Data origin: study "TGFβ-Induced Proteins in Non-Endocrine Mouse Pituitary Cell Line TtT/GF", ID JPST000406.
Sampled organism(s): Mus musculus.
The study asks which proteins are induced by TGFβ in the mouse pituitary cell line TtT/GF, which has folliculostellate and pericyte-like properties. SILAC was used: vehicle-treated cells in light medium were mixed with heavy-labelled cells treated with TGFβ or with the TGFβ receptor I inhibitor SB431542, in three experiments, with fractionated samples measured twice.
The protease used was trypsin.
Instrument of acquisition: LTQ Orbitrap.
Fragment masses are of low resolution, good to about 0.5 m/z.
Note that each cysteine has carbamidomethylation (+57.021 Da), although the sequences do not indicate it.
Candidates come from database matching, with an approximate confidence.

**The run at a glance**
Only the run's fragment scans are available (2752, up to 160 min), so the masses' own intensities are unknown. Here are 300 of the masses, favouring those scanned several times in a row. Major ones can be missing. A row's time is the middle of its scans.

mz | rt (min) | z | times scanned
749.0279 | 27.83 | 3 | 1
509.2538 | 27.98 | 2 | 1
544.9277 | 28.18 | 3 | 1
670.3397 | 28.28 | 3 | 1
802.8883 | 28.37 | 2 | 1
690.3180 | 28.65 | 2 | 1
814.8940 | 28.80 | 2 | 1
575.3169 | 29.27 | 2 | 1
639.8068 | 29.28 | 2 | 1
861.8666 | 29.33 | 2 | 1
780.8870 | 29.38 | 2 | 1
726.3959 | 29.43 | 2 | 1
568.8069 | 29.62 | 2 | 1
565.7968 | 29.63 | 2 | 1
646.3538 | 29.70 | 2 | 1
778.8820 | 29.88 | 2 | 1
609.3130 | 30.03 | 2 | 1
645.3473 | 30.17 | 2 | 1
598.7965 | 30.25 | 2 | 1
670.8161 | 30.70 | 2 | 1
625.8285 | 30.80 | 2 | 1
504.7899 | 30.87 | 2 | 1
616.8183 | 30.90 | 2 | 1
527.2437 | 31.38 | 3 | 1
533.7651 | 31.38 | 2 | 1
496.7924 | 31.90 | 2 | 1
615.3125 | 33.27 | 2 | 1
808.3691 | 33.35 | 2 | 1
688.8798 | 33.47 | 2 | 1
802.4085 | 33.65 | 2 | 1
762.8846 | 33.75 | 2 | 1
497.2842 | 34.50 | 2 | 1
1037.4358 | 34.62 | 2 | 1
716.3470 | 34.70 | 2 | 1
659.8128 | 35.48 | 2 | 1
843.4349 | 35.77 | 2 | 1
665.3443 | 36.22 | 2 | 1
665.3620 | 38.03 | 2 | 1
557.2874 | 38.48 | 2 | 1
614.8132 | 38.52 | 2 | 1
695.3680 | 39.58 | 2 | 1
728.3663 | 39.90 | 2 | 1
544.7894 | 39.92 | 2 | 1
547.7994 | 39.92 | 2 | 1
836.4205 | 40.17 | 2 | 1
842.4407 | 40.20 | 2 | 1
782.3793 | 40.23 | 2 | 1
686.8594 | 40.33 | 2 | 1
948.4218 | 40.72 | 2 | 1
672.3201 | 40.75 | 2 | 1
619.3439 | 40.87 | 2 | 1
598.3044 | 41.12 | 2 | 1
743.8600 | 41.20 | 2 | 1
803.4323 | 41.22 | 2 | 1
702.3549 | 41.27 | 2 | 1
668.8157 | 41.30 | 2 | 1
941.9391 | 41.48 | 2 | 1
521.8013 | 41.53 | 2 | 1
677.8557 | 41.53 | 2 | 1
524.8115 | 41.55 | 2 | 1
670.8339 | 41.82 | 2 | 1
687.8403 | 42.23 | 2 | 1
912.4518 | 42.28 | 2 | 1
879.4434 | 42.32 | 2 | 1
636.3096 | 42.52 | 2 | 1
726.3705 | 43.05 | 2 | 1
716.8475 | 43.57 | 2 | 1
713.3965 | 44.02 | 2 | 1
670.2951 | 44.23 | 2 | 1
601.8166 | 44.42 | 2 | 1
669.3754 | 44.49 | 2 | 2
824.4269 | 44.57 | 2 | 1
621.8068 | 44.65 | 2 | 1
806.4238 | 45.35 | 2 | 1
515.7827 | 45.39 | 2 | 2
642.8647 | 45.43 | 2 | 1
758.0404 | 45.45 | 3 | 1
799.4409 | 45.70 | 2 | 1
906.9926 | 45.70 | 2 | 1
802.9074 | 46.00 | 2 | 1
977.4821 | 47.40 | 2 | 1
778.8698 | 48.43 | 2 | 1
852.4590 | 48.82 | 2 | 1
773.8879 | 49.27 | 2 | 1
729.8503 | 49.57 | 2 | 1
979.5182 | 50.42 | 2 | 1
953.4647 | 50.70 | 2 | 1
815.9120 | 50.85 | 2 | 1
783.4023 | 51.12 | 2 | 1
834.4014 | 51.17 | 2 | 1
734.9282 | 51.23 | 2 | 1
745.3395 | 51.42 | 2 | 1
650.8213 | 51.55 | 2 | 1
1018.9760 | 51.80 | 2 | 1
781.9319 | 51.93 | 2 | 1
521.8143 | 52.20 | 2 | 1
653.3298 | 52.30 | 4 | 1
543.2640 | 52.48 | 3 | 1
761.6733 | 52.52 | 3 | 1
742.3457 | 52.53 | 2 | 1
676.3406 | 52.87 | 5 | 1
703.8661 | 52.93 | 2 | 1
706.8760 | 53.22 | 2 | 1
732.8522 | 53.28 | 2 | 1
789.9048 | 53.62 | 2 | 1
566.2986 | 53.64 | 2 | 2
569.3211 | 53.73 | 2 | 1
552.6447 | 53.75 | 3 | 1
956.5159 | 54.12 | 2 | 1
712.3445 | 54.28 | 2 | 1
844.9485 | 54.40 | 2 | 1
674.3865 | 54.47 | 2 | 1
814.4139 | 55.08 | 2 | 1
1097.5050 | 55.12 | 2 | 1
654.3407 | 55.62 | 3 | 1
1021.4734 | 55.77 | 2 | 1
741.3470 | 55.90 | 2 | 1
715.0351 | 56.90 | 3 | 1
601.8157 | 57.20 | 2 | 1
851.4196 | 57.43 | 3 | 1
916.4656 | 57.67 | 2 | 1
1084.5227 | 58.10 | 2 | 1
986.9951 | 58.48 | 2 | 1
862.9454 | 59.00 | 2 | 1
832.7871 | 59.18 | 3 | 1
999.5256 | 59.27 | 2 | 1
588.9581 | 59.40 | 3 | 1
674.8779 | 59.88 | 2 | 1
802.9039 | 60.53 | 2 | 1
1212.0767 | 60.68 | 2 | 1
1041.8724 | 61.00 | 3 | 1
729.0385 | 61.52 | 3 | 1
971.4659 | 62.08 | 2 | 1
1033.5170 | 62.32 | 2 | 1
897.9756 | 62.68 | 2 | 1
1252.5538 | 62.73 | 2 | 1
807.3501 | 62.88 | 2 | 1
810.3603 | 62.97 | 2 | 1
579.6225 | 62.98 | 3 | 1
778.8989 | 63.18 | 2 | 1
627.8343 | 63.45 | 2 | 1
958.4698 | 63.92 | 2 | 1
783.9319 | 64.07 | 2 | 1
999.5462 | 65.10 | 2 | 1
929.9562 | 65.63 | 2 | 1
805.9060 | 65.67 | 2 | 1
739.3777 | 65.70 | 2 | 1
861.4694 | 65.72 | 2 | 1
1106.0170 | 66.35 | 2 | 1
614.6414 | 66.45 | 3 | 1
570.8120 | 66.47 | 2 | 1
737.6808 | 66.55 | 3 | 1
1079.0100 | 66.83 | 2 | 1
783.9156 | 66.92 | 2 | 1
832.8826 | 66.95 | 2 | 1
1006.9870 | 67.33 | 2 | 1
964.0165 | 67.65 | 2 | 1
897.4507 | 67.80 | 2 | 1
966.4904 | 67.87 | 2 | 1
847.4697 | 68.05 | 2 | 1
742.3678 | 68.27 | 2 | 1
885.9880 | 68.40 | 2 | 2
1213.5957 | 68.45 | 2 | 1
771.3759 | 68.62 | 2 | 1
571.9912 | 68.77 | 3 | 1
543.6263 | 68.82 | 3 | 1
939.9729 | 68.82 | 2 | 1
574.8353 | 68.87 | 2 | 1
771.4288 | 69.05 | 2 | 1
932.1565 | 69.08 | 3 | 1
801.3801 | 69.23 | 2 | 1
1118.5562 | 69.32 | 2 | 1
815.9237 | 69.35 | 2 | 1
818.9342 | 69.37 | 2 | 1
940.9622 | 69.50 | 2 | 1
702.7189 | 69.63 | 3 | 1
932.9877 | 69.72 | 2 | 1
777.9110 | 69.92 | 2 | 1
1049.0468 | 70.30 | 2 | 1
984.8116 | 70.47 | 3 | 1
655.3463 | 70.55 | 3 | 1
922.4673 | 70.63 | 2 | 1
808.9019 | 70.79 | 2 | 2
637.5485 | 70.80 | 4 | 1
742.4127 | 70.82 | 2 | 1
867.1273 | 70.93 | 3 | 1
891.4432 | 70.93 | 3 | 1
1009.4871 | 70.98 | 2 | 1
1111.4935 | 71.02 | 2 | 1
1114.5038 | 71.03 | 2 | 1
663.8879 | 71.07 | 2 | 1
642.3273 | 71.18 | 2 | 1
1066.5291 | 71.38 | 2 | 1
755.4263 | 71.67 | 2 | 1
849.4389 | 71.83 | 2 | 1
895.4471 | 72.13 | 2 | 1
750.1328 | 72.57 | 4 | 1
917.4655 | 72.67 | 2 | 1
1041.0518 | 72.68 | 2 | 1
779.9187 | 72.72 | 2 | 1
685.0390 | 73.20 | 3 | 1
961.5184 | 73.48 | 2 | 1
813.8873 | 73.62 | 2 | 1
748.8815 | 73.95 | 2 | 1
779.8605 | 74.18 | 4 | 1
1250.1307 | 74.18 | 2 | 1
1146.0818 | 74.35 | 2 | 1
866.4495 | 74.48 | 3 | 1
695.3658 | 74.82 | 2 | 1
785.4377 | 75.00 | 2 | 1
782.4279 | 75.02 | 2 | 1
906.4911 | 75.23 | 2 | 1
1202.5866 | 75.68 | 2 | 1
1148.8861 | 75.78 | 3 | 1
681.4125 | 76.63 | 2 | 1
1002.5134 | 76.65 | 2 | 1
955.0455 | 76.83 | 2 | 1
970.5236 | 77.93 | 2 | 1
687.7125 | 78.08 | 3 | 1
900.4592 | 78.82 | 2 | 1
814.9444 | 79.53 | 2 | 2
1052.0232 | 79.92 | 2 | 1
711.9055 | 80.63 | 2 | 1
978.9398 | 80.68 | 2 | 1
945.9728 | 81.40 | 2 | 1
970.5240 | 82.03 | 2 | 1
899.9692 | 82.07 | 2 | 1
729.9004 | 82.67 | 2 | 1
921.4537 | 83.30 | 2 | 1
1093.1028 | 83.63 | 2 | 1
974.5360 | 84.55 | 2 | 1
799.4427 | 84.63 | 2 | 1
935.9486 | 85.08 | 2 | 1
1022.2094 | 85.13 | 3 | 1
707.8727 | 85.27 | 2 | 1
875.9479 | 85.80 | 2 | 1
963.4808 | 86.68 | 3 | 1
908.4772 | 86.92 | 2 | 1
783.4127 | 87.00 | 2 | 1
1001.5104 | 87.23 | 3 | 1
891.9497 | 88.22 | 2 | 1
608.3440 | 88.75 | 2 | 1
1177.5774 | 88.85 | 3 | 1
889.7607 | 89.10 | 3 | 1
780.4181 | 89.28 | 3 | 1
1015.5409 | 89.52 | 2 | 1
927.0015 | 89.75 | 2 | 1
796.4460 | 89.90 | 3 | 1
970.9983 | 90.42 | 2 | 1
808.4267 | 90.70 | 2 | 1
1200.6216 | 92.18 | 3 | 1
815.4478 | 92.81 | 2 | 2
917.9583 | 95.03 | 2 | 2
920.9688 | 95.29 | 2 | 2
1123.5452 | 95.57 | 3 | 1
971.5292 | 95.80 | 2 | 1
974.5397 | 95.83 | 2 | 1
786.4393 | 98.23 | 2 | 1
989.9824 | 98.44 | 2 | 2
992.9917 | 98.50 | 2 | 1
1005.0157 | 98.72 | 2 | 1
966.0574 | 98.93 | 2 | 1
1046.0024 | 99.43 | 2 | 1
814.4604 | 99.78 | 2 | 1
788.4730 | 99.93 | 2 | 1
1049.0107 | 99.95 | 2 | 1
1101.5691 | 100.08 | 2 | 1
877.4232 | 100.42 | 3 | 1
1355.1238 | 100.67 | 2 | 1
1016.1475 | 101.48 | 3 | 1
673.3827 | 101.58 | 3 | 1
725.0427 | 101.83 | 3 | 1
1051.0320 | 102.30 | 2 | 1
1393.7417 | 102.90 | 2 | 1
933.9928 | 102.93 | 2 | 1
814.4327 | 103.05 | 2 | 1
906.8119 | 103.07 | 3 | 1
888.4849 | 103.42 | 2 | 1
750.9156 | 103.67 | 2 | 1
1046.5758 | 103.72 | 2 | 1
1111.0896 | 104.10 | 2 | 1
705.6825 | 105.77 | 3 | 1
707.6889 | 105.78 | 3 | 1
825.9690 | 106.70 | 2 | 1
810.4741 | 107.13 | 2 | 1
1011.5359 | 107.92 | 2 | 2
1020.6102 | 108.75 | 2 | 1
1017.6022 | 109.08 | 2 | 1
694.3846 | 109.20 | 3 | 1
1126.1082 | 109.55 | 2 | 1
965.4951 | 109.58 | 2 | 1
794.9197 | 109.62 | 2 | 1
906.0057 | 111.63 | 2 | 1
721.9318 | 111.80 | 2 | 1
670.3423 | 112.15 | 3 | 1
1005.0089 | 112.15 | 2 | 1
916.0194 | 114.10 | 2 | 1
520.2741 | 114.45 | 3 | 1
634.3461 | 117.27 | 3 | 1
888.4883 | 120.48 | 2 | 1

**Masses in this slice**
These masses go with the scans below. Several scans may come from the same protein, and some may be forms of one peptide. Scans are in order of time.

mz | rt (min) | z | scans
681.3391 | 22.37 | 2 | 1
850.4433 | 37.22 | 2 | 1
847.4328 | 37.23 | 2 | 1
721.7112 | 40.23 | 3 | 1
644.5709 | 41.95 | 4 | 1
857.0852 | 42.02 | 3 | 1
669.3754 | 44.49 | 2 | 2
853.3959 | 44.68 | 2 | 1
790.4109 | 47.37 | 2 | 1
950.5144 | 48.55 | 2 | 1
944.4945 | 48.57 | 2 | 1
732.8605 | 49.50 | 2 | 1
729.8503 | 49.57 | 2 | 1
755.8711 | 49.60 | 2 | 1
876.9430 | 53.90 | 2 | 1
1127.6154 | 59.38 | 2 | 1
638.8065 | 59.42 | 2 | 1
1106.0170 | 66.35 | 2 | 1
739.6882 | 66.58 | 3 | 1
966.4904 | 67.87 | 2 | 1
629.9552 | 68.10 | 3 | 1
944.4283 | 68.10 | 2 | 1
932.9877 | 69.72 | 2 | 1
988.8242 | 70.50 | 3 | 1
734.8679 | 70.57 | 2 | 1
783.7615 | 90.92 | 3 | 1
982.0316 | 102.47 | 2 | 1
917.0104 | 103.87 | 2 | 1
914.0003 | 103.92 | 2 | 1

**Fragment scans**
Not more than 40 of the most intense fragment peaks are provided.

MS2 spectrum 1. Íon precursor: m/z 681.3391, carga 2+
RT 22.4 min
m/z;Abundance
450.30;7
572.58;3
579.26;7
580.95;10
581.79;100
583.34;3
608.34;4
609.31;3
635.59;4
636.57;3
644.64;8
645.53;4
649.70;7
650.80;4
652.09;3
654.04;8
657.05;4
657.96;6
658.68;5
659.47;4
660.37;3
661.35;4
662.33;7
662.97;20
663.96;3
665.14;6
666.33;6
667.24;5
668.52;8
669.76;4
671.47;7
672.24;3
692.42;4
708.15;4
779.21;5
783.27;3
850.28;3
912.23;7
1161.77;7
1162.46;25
Best candidate: AQPSQAAEEPAEK(+6) (0.99)
Peak identities:
581.79 → y11++
1162.46 → y11
912.23 → b9
450.30 → y4
579.26 → y5
779.21 → y7
708.15 → y6
850.28 → y8
783.27 → b8
583.34 → b6

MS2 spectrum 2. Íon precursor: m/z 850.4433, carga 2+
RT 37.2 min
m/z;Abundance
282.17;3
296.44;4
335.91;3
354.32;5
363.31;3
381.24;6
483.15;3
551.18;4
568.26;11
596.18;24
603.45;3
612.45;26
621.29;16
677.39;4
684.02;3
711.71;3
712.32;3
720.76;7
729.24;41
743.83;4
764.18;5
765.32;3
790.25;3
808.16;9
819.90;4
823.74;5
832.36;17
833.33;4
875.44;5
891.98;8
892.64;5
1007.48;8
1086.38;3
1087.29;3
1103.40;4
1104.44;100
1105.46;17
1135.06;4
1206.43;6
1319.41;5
Best candidate: LESEHPDQAQAILSR(+6) (0.99)
Peak identities:
1104.44 → y10
729.24 → y13++
612.45 → y11-H2O++
596.18 → b5
1105.46 → y10 13C
621.29 → y11++
568.26 → a5 or b10++
808.16 → b7
1206.43 → b11
381.24 → y3
1319.41 → b12
875.44 → y8-NH3
764.18 → y7
1086.38 → y10-H2O
790.25 → b7-H2O

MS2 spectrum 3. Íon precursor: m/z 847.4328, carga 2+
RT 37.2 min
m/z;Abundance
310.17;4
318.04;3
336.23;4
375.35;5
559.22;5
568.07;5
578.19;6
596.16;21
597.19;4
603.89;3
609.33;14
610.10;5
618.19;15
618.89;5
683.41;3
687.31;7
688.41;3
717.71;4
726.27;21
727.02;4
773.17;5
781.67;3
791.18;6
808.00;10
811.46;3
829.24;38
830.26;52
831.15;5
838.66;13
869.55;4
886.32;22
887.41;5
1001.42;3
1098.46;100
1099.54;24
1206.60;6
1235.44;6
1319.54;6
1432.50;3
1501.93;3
Against scan 2, this peptide measures about 6.02 Da lighter. Recurring here: that scan's b5, b7, b11 and b12. Shifted by that mass, divided by the ion's charge: that scan's y3 to 375.35, y10 to 1098.46, y11++ to 618.19, y13++ to 726.27.
Best candidate: LESEHPDQAQAILSR (0.99)
Peak identities:
1098.46 → y10
1099.54 → y10 13C
886.32 → y8
596.16 → b5
726.27 → y13++
618.19 → y11++
609.33 → y11-H2O++
838.66 → precursor-H2O++
808.00 → b7
687.31 → y6
578.19 → b5-H2O
1235.44 → y11
1206.60 → b11
1319.54 → b12
559.22 → y5
887.41 → y8 13C
375.35 → y3
597.19 → b5 13C
1432.50 → b13
688.41 → y6 13C
1001.42 → y9

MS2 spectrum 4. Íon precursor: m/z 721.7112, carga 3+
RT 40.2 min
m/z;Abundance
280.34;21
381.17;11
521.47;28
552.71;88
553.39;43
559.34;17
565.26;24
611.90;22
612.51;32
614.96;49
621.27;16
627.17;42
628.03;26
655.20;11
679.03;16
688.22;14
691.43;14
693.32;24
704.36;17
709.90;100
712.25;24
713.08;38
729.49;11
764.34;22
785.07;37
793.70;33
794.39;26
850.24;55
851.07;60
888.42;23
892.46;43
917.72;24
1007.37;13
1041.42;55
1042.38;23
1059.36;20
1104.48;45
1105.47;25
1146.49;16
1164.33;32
Relative to scan 2, the neutral mass is about 463.24 Da heavier. The peaks in common include that scan's y3, y7, y10, y11++ and y13++. Moved by the same mass: that scan's b5 to 1059.36 (b9 here).
Best candidate: EAEK(+6)LESEHPDQAQAILSR(+6) (0.99)
Peak identities:
552.71 → y10++
850.24 → y15++
1041.42 → b9-H2O
1104.48 → y10
892.46 → y8
793.70 → y14++
1105.47 → y10 13C
693.32 → y6
917.72 → y16++
565.26 → y5
1042.38 → b9-H2O 13C
764.34 → y7
1059.36 → b9
621.27 → y11++
688.22 → b6-H2O
691.43 → b12-H2O++
1007.37 → y9
381.17 → y3
655.20 → y17+++
729.49 → y13++

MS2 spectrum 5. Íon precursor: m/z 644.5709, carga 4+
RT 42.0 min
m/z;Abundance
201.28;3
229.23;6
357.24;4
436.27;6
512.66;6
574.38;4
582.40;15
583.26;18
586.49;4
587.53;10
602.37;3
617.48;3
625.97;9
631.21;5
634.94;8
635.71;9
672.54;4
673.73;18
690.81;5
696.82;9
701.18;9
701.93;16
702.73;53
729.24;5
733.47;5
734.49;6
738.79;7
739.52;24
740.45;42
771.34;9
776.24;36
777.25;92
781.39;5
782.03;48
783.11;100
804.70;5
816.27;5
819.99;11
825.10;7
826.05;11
Best candidate: VEQLSSGLEHDNLEAHSPEQPPR(+6) (0.99)
Peak identities:
783.11 → y21+++
702.73 → y19+++ or b13-H2O++
740.45 → y20+++
776.24 → b14++
739.52 → y13-H2O++
673.73 → y18+++
826.05 → y22+++
587.53 → b16+++
625.97 → y16+++
701.18 → b7
229.23 → b2
690.81 → y12++
729.24 → y6

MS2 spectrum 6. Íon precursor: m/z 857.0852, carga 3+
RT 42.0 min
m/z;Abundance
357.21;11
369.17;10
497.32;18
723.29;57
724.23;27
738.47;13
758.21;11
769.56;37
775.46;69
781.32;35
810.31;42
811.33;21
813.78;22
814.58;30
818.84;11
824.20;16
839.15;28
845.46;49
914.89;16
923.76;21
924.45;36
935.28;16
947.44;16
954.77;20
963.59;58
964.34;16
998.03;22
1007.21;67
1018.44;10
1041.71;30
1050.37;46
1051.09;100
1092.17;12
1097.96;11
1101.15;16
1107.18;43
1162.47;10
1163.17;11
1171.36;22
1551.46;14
Relative to scan 5, the neutral mass is about 6.02 Da lighter. Moved by the same mass, divided by the ion's charge: that scan's y6 to 723.29, y20+++ to 738.47, y21+++ to 781.32, y22+++ to 824.20.
Best candidate: VEQLSSGLEHDNLEAHSPEQPPR (0.99)
Peak identities:
1007.21 → y18++
963.59 → y17++
723.29 → y6
1050.37 → y19++
1107.18 → y20++
810.31 → y7
781.32 → y21+++
1041.71 → y19-H2O++
724.23 → y6 13C
813.78 → y14++
1171.36 → y21++
998.03 → y18-H2O++
811.33 → y7 13C
923.76 → b17++
497.32 → y4
824.20 → y22+++
947.44 → y8
935.28 → y16++
914.89 → b17-H2O++
1101.15 → b20++
1551.46 → b14
738.47 → y20+++
1092.17 → b20-H2O++
1097.96 → y20-H2O++
357.21 → b3
369.17 → y3
1018.44 → y9

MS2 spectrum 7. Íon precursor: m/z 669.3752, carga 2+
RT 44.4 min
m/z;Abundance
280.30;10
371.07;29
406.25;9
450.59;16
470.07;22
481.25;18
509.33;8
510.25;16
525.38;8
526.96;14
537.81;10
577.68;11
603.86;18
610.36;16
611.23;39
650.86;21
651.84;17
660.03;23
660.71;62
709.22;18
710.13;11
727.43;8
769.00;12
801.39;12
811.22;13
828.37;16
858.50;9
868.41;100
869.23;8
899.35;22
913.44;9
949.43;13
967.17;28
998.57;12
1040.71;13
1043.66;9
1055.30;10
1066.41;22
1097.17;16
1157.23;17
Best candidate: TAVVVGTVTDDVR(+6) (0.99)
Peak identities:
868.41 → y8
611.23 → y5
371.07 → b4
967.17 → y9
660.03 → precursor-H2O++
1066.41 → y10
470.07 → b5
709.22 → b8-H2O
510.25 → y4
828.37 → b9
811.22 → y7
949.43 → y9-H2O
406.25 → y7++
869.23 → y8 13C
727.43 → b8
509.33 → b6-H2O

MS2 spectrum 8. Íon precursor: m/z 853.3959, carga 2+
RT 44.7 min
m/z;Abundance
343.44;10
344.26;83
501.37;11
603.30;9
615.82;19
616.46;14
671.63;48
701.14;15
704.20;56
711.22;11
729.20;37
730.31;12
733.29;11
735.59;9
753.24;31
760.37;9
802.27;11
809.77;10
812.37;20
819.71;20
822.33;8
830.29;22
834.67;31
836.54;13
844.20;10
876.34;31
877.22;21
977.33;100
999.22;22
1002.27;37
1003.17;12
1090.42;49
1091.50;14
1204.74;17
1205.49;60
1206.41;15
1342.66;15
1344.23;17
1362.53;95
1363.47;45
Best candidate: SLYHDITGDTSGDYR(+6) (0.99)
Peak identities:
977.33 → y9
1362.53 → b13
344.26 → y2
1205.49 → y11
704.20 → y6
1090.42 → y10
671.63 → y12++
1363.47 → b13 13C
729.20 → b6
1002.27 → b9
753.24 → y13++
876.34 → y8
830.29 → b7
877.22 → y8 13C
812.37 → b7-H2O
1206.41 → y11 13C
1342.66 → y12
1091.50 → y10 13C
1003.17 → b9 13C
730.31 → b6 13C
802.27 → y7-NH3 or a7
711.22 → b6-H2O
501.37 → b4
844.20 → precursor-H2O++
809.77 → y14++
603.30 → y5

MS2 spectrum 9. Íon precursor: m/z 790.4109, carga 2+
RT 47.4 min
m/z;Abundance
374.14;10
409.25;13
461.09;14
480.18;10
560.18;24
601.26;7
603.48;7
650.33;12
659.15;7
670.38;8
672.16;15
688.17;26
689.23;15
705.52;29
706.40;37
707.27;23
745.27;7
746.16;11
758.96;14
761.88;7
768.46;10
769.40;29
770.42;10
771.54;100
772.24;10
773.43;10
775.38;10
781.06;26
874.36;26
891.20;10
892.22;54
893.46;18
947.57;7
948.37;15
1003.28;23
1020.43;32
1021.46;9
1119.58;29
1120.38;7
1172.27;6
Best candidate: SPFEVQVSPEAGAQK(+6) (0.90)
Peak identities:
892.22 → y9
706.40 → y7
1020.43 → y10
1119.58 → y11
874.36 → b8
688.17 → b6
560.18 → b5
461.09 → b4
409.25 → y4
480.18 → y5
775.38 → y8-H2O
1021.46 → y10 13C
670.38 → b6-H2O

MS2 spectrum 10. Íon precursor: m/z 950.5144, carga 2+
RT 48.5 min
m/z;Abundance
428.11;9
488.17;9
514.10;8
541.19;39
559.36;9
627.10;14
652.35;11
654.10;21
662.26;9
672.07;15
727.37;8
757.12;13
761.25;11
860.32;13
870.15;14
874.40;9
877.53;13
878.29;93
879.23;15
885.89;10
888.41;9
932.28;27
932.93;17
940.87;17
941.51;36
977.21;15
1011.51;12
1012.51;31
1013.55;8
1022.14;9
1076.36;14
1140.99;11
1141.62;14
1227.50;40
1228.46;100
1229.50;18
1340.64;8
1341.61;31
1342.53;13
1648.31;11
Best candidate: EGMQLISEK(+6)PETEAVVK(+6) (0.99)
Peak identities:
1228.46 → y11
878.29 → y8
541.19 → b5-H2O
941.51 → precursor-H2O++
1341.61 → y12
1012.51 → y9
654.10 → b6-H2O
1229.50 → y11 13C
672.07 → b6
879.23 → y8 13C
870.15 → b8-H2O
1141.62 → y10
860.32 → y8-H2O or a8
1342.53 → y12 13C
652.35 → y6
885.89 → y16++
888.41 → b8
1022.14 → b9
874.40 → b16++
428.11 → b4-H2O
662.26 → y12-H2O++
1013.55 → y9 13C

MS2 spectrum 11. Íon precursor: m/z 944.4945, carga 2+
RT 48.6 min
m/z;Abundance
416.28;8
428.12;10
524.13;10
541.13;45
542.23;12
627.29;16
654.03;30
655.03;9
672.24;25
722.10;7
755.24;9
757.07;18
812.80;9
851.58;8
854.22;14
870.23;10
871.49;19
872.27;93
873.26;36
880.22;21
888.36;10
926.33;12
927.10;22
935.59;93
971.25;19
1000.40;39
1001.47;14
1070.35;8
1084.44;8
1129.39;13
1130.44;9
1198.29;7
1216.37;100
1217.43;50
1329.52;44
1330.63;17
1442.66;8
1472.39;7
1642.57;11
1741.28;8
Compared with scan 10, this peptide measures about 12.04 Da lighter. Recurring here: that scan's b6 and b8. Shifted by that mass, divided by the ion's charge: scan 10's y9 to 1000.40, y10 to 1129.39, y11 to 1216.37, y12 to 1329.52, y16++ to 880.22.
Best candidate: EGMQLISEKPETEAVVK (0.99)
Peak identities:
1216.37 → y11
872.27 → y8
935.59 → precursor-H2O++
1217.43 → y11 13C
541.13 → b5-H2O
1329.52 → y12
1000.40 → y9
873.26 → y8 13C
654.03 → b6-H2O
672.24 → b6
880.22 → y16++
1330.63 → y12 13C
1001.47 → y9 13C
854.22 → y8-H2O
1129.39 → y10
542.23 → b5-H2O 13C
1642.57 → b15
870.23 → b8-H2O
888.36 → b8
655.03 → b6-H2O 13C
1130.44 → y10 13C
1442.66 → y13
416.28 → y4
851.58 → y15++
722.10 → y13++
1472.39 → b13
1198.29 → y11-H2O

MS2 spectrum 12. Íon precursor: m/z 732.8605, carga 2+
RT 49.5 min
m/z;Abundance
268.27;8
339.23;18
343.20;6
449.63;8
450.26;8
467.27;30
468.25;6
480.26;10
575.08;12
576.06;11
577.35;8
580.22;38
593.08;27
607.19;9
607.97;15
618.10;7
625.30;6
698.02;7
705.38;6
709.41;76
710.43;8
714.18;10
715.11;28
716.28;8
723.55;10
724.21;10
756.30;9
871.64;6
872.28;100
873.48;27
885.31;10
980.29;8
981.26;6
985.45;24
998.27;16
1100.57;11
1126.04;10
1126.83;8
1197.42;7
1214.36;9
Best candidate: YSNDLYELQASR(+6) (0.99)
Peak identities:
872.28 → y7
709.41 → y6
580.22 → y5
467.27 → y4
593.08 → b5
873.48 → y7 13C
985.45 → y8
339.23 → y3
998.27 → b8
607.97 → y10++
575.08 → b5-H2O
1100.57 → y9
885.31 → b7
480.26 → b4
723.55 → precursor-H2O++
1214.36 → y10
756.30 → b6
980.29 → b8-H2O
450.26 → y4-NH3
710.43 → y6 13C
268.27 → y2
1197.42 → b10
468.25 → y4 13C

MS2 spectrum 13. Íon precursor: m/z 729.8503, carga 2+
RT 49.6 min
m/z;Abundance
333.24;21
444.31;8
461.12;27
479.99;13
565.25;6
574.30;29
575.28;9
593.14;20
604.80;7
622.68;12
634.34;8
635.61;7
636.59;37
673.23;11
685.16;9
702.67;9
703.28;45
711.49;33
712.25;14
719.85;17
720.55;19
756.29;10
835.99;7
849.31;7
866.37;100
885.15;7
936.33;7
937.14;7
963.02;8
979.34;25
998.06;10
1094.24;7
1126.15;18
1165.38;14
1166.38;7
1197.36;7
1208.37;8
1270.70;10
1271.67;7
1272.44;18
Against scan 12, the neutral mass is about 6.02 Da lighter. Recurring here: that scan's b4, b5, b6, b7 and b10. Moved by the same mass: that scan's y3 to 333.24, y4 to 461.12, y5 to 574.30, y6 to 703.28, y7 to 866.37.
Best candidate: YSNDLYELQASR (0.99)
Peak identities:
866.37 → y7
703.28 → y6
574.30 → y5
461.12 → y4
979.34 → y8
333.24 → y3
593.14 → b5
720.55 → precursor-H2O++
1126.15 → b9
479.99 → b4
756.29 → b6
685.16 → y6-H2O
1208.37 → y10
604.80 → y10++
849.31 → y7-NH3
1094.24 → y9
885.15 → b7
1197.36 → b10
565.25 → a5

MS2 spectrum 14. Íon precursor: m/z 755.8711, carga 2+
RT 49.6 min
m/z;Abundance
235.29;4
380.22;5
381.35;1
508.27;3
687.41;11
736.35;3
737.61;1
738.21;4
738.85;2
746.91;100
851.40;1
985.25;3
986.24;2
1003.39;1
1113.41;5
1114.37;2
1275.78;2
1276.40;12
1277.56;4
Best candidate: HPYFDDLDNQIK(+6) (0.99)
Peak identities:
746.91 → precursor-H2O++
1276.40 → y10
687.41 → y11++
380.22 → b3-H2O
1113.41 → y9
1277.56 → y10 13C
985.25 → b8-H2O
508.27 → y4
736.35 → y6
986.24 → b8-H2O 13C
1114.37 → y9 13C
851.40 → y7
1003.39 → b8
381.35 → b3-H2O 13C

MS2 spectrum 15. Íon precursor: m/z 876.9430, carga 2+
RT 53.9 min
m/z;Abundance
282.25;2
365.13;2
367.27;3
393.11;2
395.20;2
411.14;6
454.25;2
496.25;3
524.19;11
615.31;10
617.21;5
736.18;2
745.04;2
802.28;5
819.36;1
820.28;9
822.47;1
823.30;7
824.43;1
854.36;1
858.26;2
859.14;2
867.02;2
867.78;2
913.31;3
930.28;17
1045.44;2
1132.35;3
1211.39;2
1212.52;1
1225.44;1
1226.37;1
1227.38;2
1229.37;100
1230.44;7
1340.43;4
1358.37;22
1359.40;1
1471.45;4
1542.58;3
Best candidate: LPAIEPSDQGQYLCR(+6) (0.99)
Peak identities:
1229.37 → y10
1358.37 → y11
930.28 → y7
524.19 → b5
615.31 → y10++
820.28 → y14++
823.30 → b8
1230.44 → y10 13C
802.28 → y6
617.21 → y4
1471.45 → y12
1340.43 → y11-H2O
496.25 → a5
1542.58 → y13
367.27 → a4
913.31 → y7-NH3
1132.35 → y9
1211.39 → y10-H2O
867.78 → precursor-H2O++
1212.52 → y10-H2O 13C
824.43 → b8 13C
1359.40 → y11 13C

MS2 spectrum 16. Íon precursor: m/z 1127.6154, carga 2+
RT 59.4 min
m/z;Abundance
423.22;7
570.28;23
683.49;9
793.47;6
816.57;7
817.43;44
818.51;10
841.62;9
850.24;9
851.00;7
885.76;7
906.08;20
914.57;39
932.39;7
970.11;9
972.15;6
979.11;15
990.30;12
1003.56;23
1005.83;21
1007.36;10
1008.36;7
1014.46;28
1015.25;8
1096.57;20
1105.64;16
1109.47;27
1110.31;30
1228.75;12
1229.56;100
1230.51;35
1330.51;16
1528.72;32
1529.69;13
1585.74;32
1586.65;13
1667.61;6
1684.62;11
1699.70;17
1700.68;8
Best candidate: IIAEGANGPTTPEADK(+6)IFLER(+6) (0.99)
Peak identities:
1229.56 → y10
817.43 → y6
914.57 → y17++
1230.51 → y10 13C
1528.72 → y13
1585.74 → y14
1014.46 → y19++
1003.56 → y8
570.28 → y4
1699.70 → y15
1330.51 → y11
1105.64 → b12-NH3
979.11 → y18++
1586.65 → y14 13C
1529.69 → y13 13C
1684.62 → b17
1007.36 → b11-H2O
818.51 → y6 13C
683.49 → y5
841.62 → y15-H2O++
970.11 → y18-H2O++
850.24 → y15++
1700.68 → y15 13C
932.39 → y7
885.76 → y16++
423.22 → y3
1667.61 → b17-NH3
793.47 → y14++

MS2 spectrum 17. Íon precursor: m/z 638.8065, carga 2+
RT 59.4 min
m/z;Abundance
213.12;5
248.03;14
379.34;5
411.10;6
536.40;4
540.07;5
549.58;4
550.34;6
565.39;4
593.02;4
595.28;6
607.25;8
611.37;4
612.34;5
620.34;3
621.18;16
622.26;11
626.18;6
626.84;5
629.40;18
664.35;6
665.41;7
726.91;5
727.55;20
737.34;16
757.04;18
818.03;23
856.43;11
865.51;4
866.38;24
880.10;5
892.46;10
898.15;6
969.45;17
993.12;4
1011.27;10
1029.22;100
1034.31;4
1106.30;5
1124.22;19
Best candidate: SCYEDGWLIK(+6) (0.99)
Peak identities:
1029.22 → y8
866.38 → y7
1124.22 → b9
737.34 → y6
248.03 → b2
622.26 → y5
1011.27 → b8
898.15 → b7
595.28 → y9++
411.10 → b3
1106.30 → b9-H2O
379.34 → y3
880.10 → b7-H2O
540.07 → b4
565.39 → y4

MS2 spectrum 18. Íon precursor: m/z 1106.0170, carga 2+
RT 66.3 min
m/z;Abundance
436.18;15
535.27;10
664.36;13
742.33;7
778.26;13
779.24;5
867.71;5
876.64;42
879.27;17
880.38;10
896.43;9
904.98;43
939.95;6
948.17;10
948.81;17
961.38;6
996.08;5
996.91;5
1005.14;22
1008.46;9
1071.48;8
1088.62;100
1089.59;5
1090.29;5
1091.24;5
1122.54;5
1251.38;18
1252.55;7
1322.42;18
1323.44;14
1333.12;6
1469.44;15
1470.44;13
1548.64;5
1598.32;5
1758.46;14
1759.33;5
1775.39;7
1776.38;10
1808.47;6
Best candidate: AMLSGPGQFAENETNEVNFR (0.99)
Peak identities:
904.98 → y16++
876.64 → y15++
1005.14 → y18++
1322.42 → y11
1251.38 → y10
948.81 → y17++
879.27 → y7
1469.44 → y12
436.18 → y3
1323.44 → y11 13C
1758.46 → b17-NH3
1470.44 → y12 13C
664.36 → y5
778.26 → y6
535.27 → y4
880.38 → y7 13C
1008.46 → y8
1071.48 → b11-H2O
1252.55 → y10 13C
742.33 → b8
1808.47 → y16
996.08 → y18-H2O++
1759.33 → b17-NH3 13C
779.24 → y6 13C
1122.54 → y9

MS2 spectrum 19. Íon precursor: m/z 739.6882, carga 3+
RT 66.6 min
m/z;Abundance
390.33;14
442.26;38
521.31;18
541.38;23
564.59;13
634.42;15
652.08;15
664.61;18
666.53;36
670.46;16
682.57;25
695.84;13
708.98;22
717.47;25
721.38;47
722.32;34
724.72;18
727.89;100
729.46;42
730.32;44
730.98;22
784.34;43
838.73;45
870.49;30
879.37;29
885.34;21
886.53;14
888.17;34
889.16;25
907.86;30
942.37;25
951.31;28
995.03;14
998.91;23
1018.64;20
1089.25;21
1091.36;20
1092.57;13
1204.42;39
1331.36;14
Compared with scan 18, the neutral mass is about 6.02 Da heavier. Moved by the same mass: scan 18's y3 to 442.26, y4 to 541.38, y5 to 670.46, y6 to 784.34, y7 to 885.34.
Best candidate: AMLSGPGQFAENETNEVNFR(+6) (0.99)
Peak identities:
838.73 → b16++
784.34 → y6
729.46 → y12-H2O++
442.26 → y3
666.53 → b13++
888.17 → b17++
870.49 → y15-H2O++
907.86 → y16++
879.37 → y15++ or b17-H2O++
951.31 → y17++
942.37 → b10-H2O or y17-H2O++
717.47 → b14++
541.38 → y4
998.91 → y18-H2O++
885.34 → y7
1089.25 → b11
664.61 → y11++
670.46 → y5
886.53 → y7 13C

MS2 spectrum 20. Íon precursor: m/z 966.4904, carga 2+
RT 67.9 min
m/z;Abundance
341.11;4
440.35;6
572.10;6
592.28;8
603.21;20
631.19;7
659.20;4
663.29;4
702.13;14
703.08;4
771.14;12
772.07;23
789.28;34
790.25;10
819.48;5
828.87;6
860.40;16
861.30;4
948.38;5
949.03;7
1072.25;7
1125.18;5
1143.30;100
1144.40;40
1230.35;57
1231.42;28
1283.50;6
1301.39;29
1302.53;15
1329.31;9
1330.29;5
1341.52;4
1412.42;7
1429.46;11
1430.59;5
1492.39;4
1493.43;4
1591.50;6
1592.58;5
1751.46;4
Best candidate: LYILQASPADAGEYVCR(+6) (0.99)
Peak identities:
1143.30 → y10
1230.35 → y11
1144.40 → y10 13C
789.28 → y6 or b7
1301.39 → y12
1231.42 → y11 13C
603.21 → y4 or a5
860.40 → y7
1302.53 → y12 13C
702.13 → b6
771.14 → b7-H2O or y6-H2O
1429.46 → y13
1329.31 → b13
631.19 → b5
1412.42 → y13-NH3
1072.25 → b10
572.10 → y10++
1591.50 → b15
1283.50 → y12-H2O
1430.59 → y13 13C
1330.29 → b13 13C
1592.58 → b15 13C
1493.43 → b14 13C
341.11 → y2
1492.39 → b14
703.08 → b6 13C
1751.46 → b16
861.30 → y7 13C

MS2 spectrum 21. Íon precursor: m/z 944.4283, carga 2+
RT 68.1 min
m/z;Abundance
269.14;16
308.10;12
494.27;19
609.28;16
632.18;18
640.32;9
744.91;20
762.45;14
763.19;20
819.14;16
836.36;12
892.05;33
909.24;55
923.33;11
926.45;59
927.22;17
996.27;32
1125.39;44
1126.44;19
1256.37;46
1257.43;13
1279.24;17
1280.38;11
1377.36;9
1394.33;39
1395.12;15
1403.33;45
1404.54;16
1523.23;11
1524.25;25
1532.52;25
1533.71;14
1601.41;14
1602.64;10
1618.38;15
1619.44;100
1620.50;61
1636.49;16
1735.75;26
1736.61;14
Best candidate: HMSEFMECNLDELVK(+6) (0.99)
Peak identities:
1619.44 → y13
1620.50 → y13 13C
1256.37 → y10
1403.33 → y11
1125.39 → y9
1394.33 → b11
892.05 → b7
996.27 → y8
1735.75 → b14
1532.52 → y12
763.19 → b6
1126.44 → y9 13C
494.27 → y4
632.18 → b5
1279.24 → b10
269.14 → b2
1636.49 → b13
609.28 → y5
1618.38 → b13-H2O
762.45 → b12++
1736.61 → b14 13C
1533.71 → y12 13C
1257.43 → y10 13C
836.36 → y7
1280.38 → b10 13C
1523.23 → b12
1377.36 → b11-NH3
640.32 → b10++

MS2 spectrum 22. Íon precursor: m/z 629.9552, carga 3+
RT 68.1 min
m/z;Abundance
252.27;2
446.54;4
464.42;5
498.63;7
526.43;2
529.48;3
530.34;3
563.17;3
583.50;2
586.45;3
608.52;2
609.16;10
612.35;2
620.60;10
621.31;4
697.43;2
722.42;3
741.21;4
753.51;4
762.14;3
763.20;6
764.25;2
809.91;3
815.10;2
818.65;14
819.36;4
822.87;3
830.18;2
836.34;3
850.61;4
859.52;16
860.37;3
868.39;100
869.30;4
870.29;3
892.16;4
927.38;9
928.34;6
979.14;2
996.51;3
Same neutral mass as scan 21, at another charge and at about the same time. The peaks in common include scan 21's b6, b7, b12++, y5, y7 and y8.
Best candidate: HMSEFMECNLDELVK(+6) (0.99)
Peak identities:
868.39 → b14++
859.52 → b14-H2O++
818.65 → b13++
609.16 → y5
620.60 → y10-NH3++
498.63 → y8++
763.20 → b6
892.16 → b7
446.54 → b7++
722.42 → y6
996.51 → y8
836.34 → y7
762.14 → b12++
563.17 → y9++
252.27 → y2
764.25 → b6 13C

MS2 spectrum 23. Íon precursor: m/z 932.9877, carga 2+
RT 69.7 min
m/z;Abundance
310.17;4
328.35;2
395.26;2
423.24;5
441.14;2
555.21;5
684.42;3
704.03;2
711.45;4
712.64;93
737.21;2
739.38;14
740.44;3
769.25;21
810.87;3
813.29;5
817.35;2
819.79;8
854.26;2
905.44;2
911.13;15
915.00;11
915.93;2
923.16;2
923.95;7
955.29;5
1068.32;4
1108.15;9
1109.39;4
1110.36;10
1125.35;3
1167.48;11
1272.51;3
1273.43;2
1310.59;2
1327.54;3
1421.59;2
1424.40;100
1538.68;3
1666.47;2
Best candidate: LLTLPCGPAEEEFVQR(+6) (0.99)
Peak identities:
1424.40 → y12
712.64 → y12++
769.25 → y13++
1167.48 → y10
1110.36 → y9
819.79 → y14++
923.95 → precursor-H2O++
813.29 → y6
423.24 → b4-H2O
555.21 → y4
310.17 → b3-H2O
810.87 → y14-H2O++
1327.54 → y11
684.42 → y5
1538.68 → b14-H2O
905.44 → b9-H2O
328.35 → b3
737.21 → b7-H2O
441.14 → b4

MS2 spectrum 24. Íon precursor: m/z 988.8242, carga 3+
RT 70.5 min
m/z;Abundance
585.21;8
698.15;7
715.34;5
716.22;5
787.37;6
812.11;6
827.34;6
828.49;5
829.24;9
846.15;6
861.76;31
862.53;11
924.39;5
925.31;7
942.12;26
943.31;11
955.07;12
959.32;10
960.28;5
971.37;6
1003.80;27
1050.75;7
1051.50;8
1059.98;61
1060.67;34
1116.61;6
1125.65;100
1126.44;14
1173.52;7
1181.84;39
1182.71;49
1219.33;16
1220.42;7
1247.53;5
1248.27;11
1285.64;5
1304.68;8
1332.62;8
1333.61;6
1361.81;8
Best candidate: LENNMLMLPSVR(+6)PEDAGTYVCTATNR(+6) (0.90)
Peak identities:
1125.65 → y20++
1059.98 → y19++
1181.84 → y21++
861.76 → y15++
1003.80 → y18++
1219.33 → y11
955.07 → y17++
959.32 → b8
829.24 → b7-NH3
1361.81 → y24++
1051.50 → y19-NH3++ or y19-H2O++
1304.68 → y23++
585.21 → b5-NH3
1220.42 → y11 13C
827.34 → y7
1116.61 → y20-H2O++
960.28 → b8 13C
1247.53 → y22++
715.34 → b6

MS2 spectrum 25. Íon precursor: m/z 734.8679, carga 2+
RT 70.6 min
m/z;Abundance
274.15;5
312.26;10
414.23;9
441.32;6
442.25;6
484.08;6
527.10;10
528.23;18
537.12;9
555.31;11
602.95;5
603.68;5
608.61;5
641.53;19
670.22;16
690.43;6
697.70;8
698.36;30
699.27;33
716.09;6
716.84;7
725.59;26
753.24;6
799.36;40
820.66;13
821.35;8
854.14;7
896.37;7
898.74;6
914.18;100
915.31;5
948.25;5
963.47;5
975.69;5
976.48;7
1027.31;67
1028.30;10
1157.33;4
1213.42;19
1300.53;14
Best candidate: APSWIDTGLSEMR(+6) (0.99)
Peak identities:
914.18 → y8
1027.31 → y9
799.36 → y7
699.27 → y12++
698.36 → y6
725.59 → precursor-H2O++
1213.42 → y10
528.23 → y4
670.22 → b6
1300.53 → y11
555.31 → b5
527.10 → a5
312.26 → y2
537.12 → b5-H2O
414.23 → a4
896.37 → y8-H2O
690.43 → y12-H2O++
441.32 → y3
753.24 → b7-H2O
915.31 → y8 13C
1157.33 → b11

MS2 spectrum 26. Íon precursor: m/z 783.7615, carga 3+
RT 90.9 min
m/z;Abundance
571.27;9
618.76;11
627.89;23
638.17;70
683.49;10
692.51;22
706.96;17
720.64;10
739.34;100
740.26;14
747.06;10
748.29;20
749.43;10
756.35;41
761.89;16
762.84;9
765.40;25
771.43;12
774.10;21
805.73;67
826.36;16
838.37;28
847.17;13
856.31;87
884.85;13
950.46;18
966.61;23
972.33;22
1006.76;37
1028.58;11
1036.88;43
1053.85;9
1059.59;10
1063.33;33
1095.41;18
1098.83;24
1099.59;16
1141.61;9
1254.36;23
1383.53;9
Best candidate: YLEEER(+6)PFAIEQVTGMLLAK(+6) (0.99)
Peak identities:
739.34 → y7
856.31 → b14++
638.17 → y6
805.73 → b13++
1036.88 → y18++
756.35 → b12++
1006.76 → b17++
1063.33 → b18++
838.37 → y8
1098.83 → b19++
627.89 → b10++
1254.36 → b10
966.61 → y9
972.33 → y17++
692.51 → b11++
1095.41 → y10
950.46 → b16++
826.36 → b6
740.26 → y7 13C
884.85 → b15++
618.76 → b10-H2O++
571.27 → b9++
1383.53 → b11
1141.61 → b9

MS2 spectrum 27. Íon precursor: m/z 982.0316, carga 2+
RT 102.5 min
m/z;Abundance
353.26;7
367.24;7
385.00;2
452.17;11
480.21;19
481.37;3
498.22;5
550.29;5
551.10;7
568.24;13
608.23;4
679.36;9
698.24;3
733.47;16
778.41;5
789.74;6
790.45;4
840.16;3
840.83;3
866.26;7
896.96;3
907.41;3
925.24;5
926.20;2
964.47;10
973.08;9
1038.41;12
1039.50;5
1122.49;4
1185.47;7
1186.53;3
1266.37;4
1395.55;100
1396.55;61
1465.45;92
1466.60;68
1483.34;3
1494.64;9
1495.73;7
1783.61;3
Best candidate: GLLTIPMDNTEVAQWLR(+6) (0.99)
Peak identities:
1465.45 → y12
1466.60 → y12 13C
480.21 → y3 or b5-H2O
733.47 → y12++
1038.41 → b10-H2O
679.36 → y5
973.08 → precursor-H2O++
1185.47 → b11
367.24 → b4-H2O
789.74 → y13++
778.41 → y6
498.22 → b5
608.23 → y4
1122.49 → y9
896.96 → y15++
907.41 → y7
698.24 → a7
1186.53 → b11 13C
840.83 → y14++

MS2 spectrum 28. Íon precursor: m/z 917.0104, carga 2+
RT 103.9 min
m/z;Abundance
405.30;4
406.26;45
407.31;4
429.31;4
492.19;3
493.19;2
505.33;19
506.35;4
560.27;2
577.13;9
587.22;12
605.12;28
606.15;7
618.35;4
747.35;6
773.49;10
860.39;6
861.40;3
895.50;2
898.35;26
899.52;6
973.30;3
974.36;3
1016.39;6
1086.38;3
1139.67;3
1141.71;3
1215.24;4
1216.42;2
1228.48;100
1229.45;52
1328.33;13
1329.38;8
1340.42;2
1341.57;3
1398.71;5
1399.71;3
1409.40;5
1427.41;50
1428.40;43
Best candidate: GMVFGIPDGVLELVPQR(+6) (0.99)
Peak identities:
1228.48 → y11
1229.45 → y11 13C
1427.41 → b14
406.26 → y3
1428.40 → b14 13C
605.12 → b6
505.33 → y4
1328.33 → b13
587.22 → b6-H2O
773.49 → y14++
577.13 → a6
1329.38 → b13 13C
606.15 → b6 13C
747.35 → y6
860.39 → y7
1016.39 → y9
1398.71 → y13
618.35 → y5
407.31 → y3 13C
506.35 → y4 13C
1341.57 → y12
1086.38 → b11
492.19 → b5
973.30 → b10
861.40 → y7 13C

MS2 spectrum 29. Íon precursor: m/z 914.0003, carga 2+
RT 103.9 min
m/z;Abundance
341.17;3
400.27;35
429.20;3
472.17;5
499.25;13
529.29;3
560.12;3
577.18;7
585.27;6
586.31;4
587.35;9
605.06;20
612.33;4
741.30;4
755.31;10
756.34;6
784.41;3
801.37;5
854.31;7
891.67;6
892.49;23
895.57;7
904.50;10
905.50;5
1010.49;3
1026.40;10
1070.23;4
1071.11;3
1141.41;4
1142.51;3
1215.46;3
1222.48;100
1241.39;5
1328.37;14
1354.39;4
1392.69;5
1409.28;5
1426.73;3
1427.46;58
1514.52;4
Against scan 28, the neutral mass is about 6.02 Da lighter. Shared peaks include that scan's b6, b13 and b14. Moved by the same mass: scan 28's y3 to 400.27, y4 to 499.25, y5 to 612.33, y6 to 741.30, y7 to 854.31.
Best candidate: GMVFGIPDGVLELVPQR (0.99)
Peak identities:
1222.48 → y11
1427.46 → b14
400.27 → y3
605.06 → b6
1328.37 → b13
499.25 → y4
904.50 → precursor-H2O++
587.35 → b6-H2O
577.18 → a6
854.31 → y7
1392.69 → y13
612.33 → y5
741.30 → y6
1010.49 → y9
1215.46 → b12

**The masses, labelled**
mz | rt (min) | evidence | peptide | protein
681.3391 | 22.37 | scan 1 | AQPSQAAEEPAEK(+6) | Psma1
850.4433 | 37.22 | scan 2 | LESEHPDQAQAILSR(+6) | Sptbn1
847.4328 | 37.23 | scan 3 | LESEHPDQAQAILSR | Sptbn1
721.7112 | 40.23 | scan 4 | EAEK(+6)LESEHPDQAQAILSR(+6) | Sptbn1
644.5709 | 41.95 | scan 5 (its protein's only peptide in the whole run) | VEQLSSGLEHDNLEAHSPEQPPR(+6) | Pdxdc1 (rests on one peptide)
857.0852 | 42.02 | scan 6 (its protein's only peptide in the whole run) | VEQLSSGLEHDNLEAHSPEQPPR | Pdxdc1 (rests on one peptide)
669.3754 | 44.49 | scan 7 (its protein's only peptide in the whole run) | TAVVVGTVTDDVR(+6) | Rpl18 (rests on one peptide)
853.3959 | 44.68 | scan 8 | SLYHDITGDTSGDYR(+6) | Anxa11
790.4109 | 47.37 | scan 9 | SPFEVQVSPEAGAQK(+6) | Flnc
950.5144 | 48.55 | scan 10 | EGMQLISEK(+6)PETEAVVK(+6) | Sptbn1
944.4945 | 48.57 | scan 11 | EGMQLISEKPETEAVVK | Sptbn1
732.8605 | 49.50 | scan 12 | YSNDLYELQASR(+6) | Hcfc1
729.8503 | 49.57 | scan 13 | YSNDLYELQASR | Hcfc1
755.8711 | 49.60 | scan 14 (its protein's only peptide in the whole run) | HPYFDDLDNQIK(+6) | Cdk1 (rests on one peptide)
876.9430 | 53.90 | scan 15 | LPAIEPSDQGQYLCR(+6) | Hspg2
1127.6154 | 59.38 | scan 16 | IIAEGANGPTTPEADK(+6)IFLER(+6) | Glud1
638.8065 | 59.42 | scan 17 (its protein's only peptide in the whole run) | SCYEDGWLIK(+6) | Gcsh (rests on one peptide)
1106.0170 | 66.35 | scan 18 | AMLSGPGQFAENETNEVNFR | Eloc
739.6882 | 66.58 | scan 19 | AMLSGPGQFAENETNEVNFR(+6) | Eloc
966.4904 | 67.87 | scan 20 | LYILQASPADAGEYVCR(+6) | a variant or close relative of Hspg2
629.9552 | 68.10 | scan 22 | HMSEFMECNLDELVK(+6) | Psma1
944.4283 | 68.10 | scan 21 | HMSEFMECNLDELVK(+6) | Psma1
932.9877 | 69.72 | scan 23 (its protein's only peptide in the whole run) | LLTLPCGPAEEEFVQR(+6) | Mrps9 (rests on one peptide)
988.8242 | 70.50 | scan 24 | LENNMLMLPSVR(+6)PEDAGTYVCTATNR(+6) | Hspg2
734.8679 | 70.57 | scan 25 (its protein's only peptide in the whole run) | APSWIDTGLSEMR(+6) | Cryab (rests on one peptide)
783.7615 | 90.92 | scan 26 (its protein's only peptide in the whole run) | YLEEER(+6)PFAIEQVTGMLLAK(+6) | Hspa4l (rests on one peptide)
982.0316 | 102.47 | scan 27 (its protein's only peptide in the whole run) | GLLTIPMDNTEVAQWLR(+6) | Gbf1 (rests on one peptide)
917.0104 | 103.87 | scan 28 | GMVFGIPDGVLELVPQR(+6) | Hspg2
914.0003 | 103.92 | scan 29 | GMVFGIPDGVLELVPQR | Hspg2

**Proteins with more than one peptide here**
- Scans 1, 21 and 22: 2 peptides of Proteasome subunit alpha type-1 (Psma1, Q9R1P4). These scans cover residues 175-189 and 244-256 of its 263 residues.
- Scans 2, 3, 4, 10 and 11: 3 peptides of Spectrin beta chain, non-erythrocytic 1 (Sptbn1, Q62261). These scans cover residues 1018-1036 and 1336-1352 of its 2363 residues.
- Scans 15, 20, 24, 28 and 29: 4 peptides of Basement membrane-specific heparan sulfate proteoglycan core protein (Hspg2, Q05793) or of its close relatives.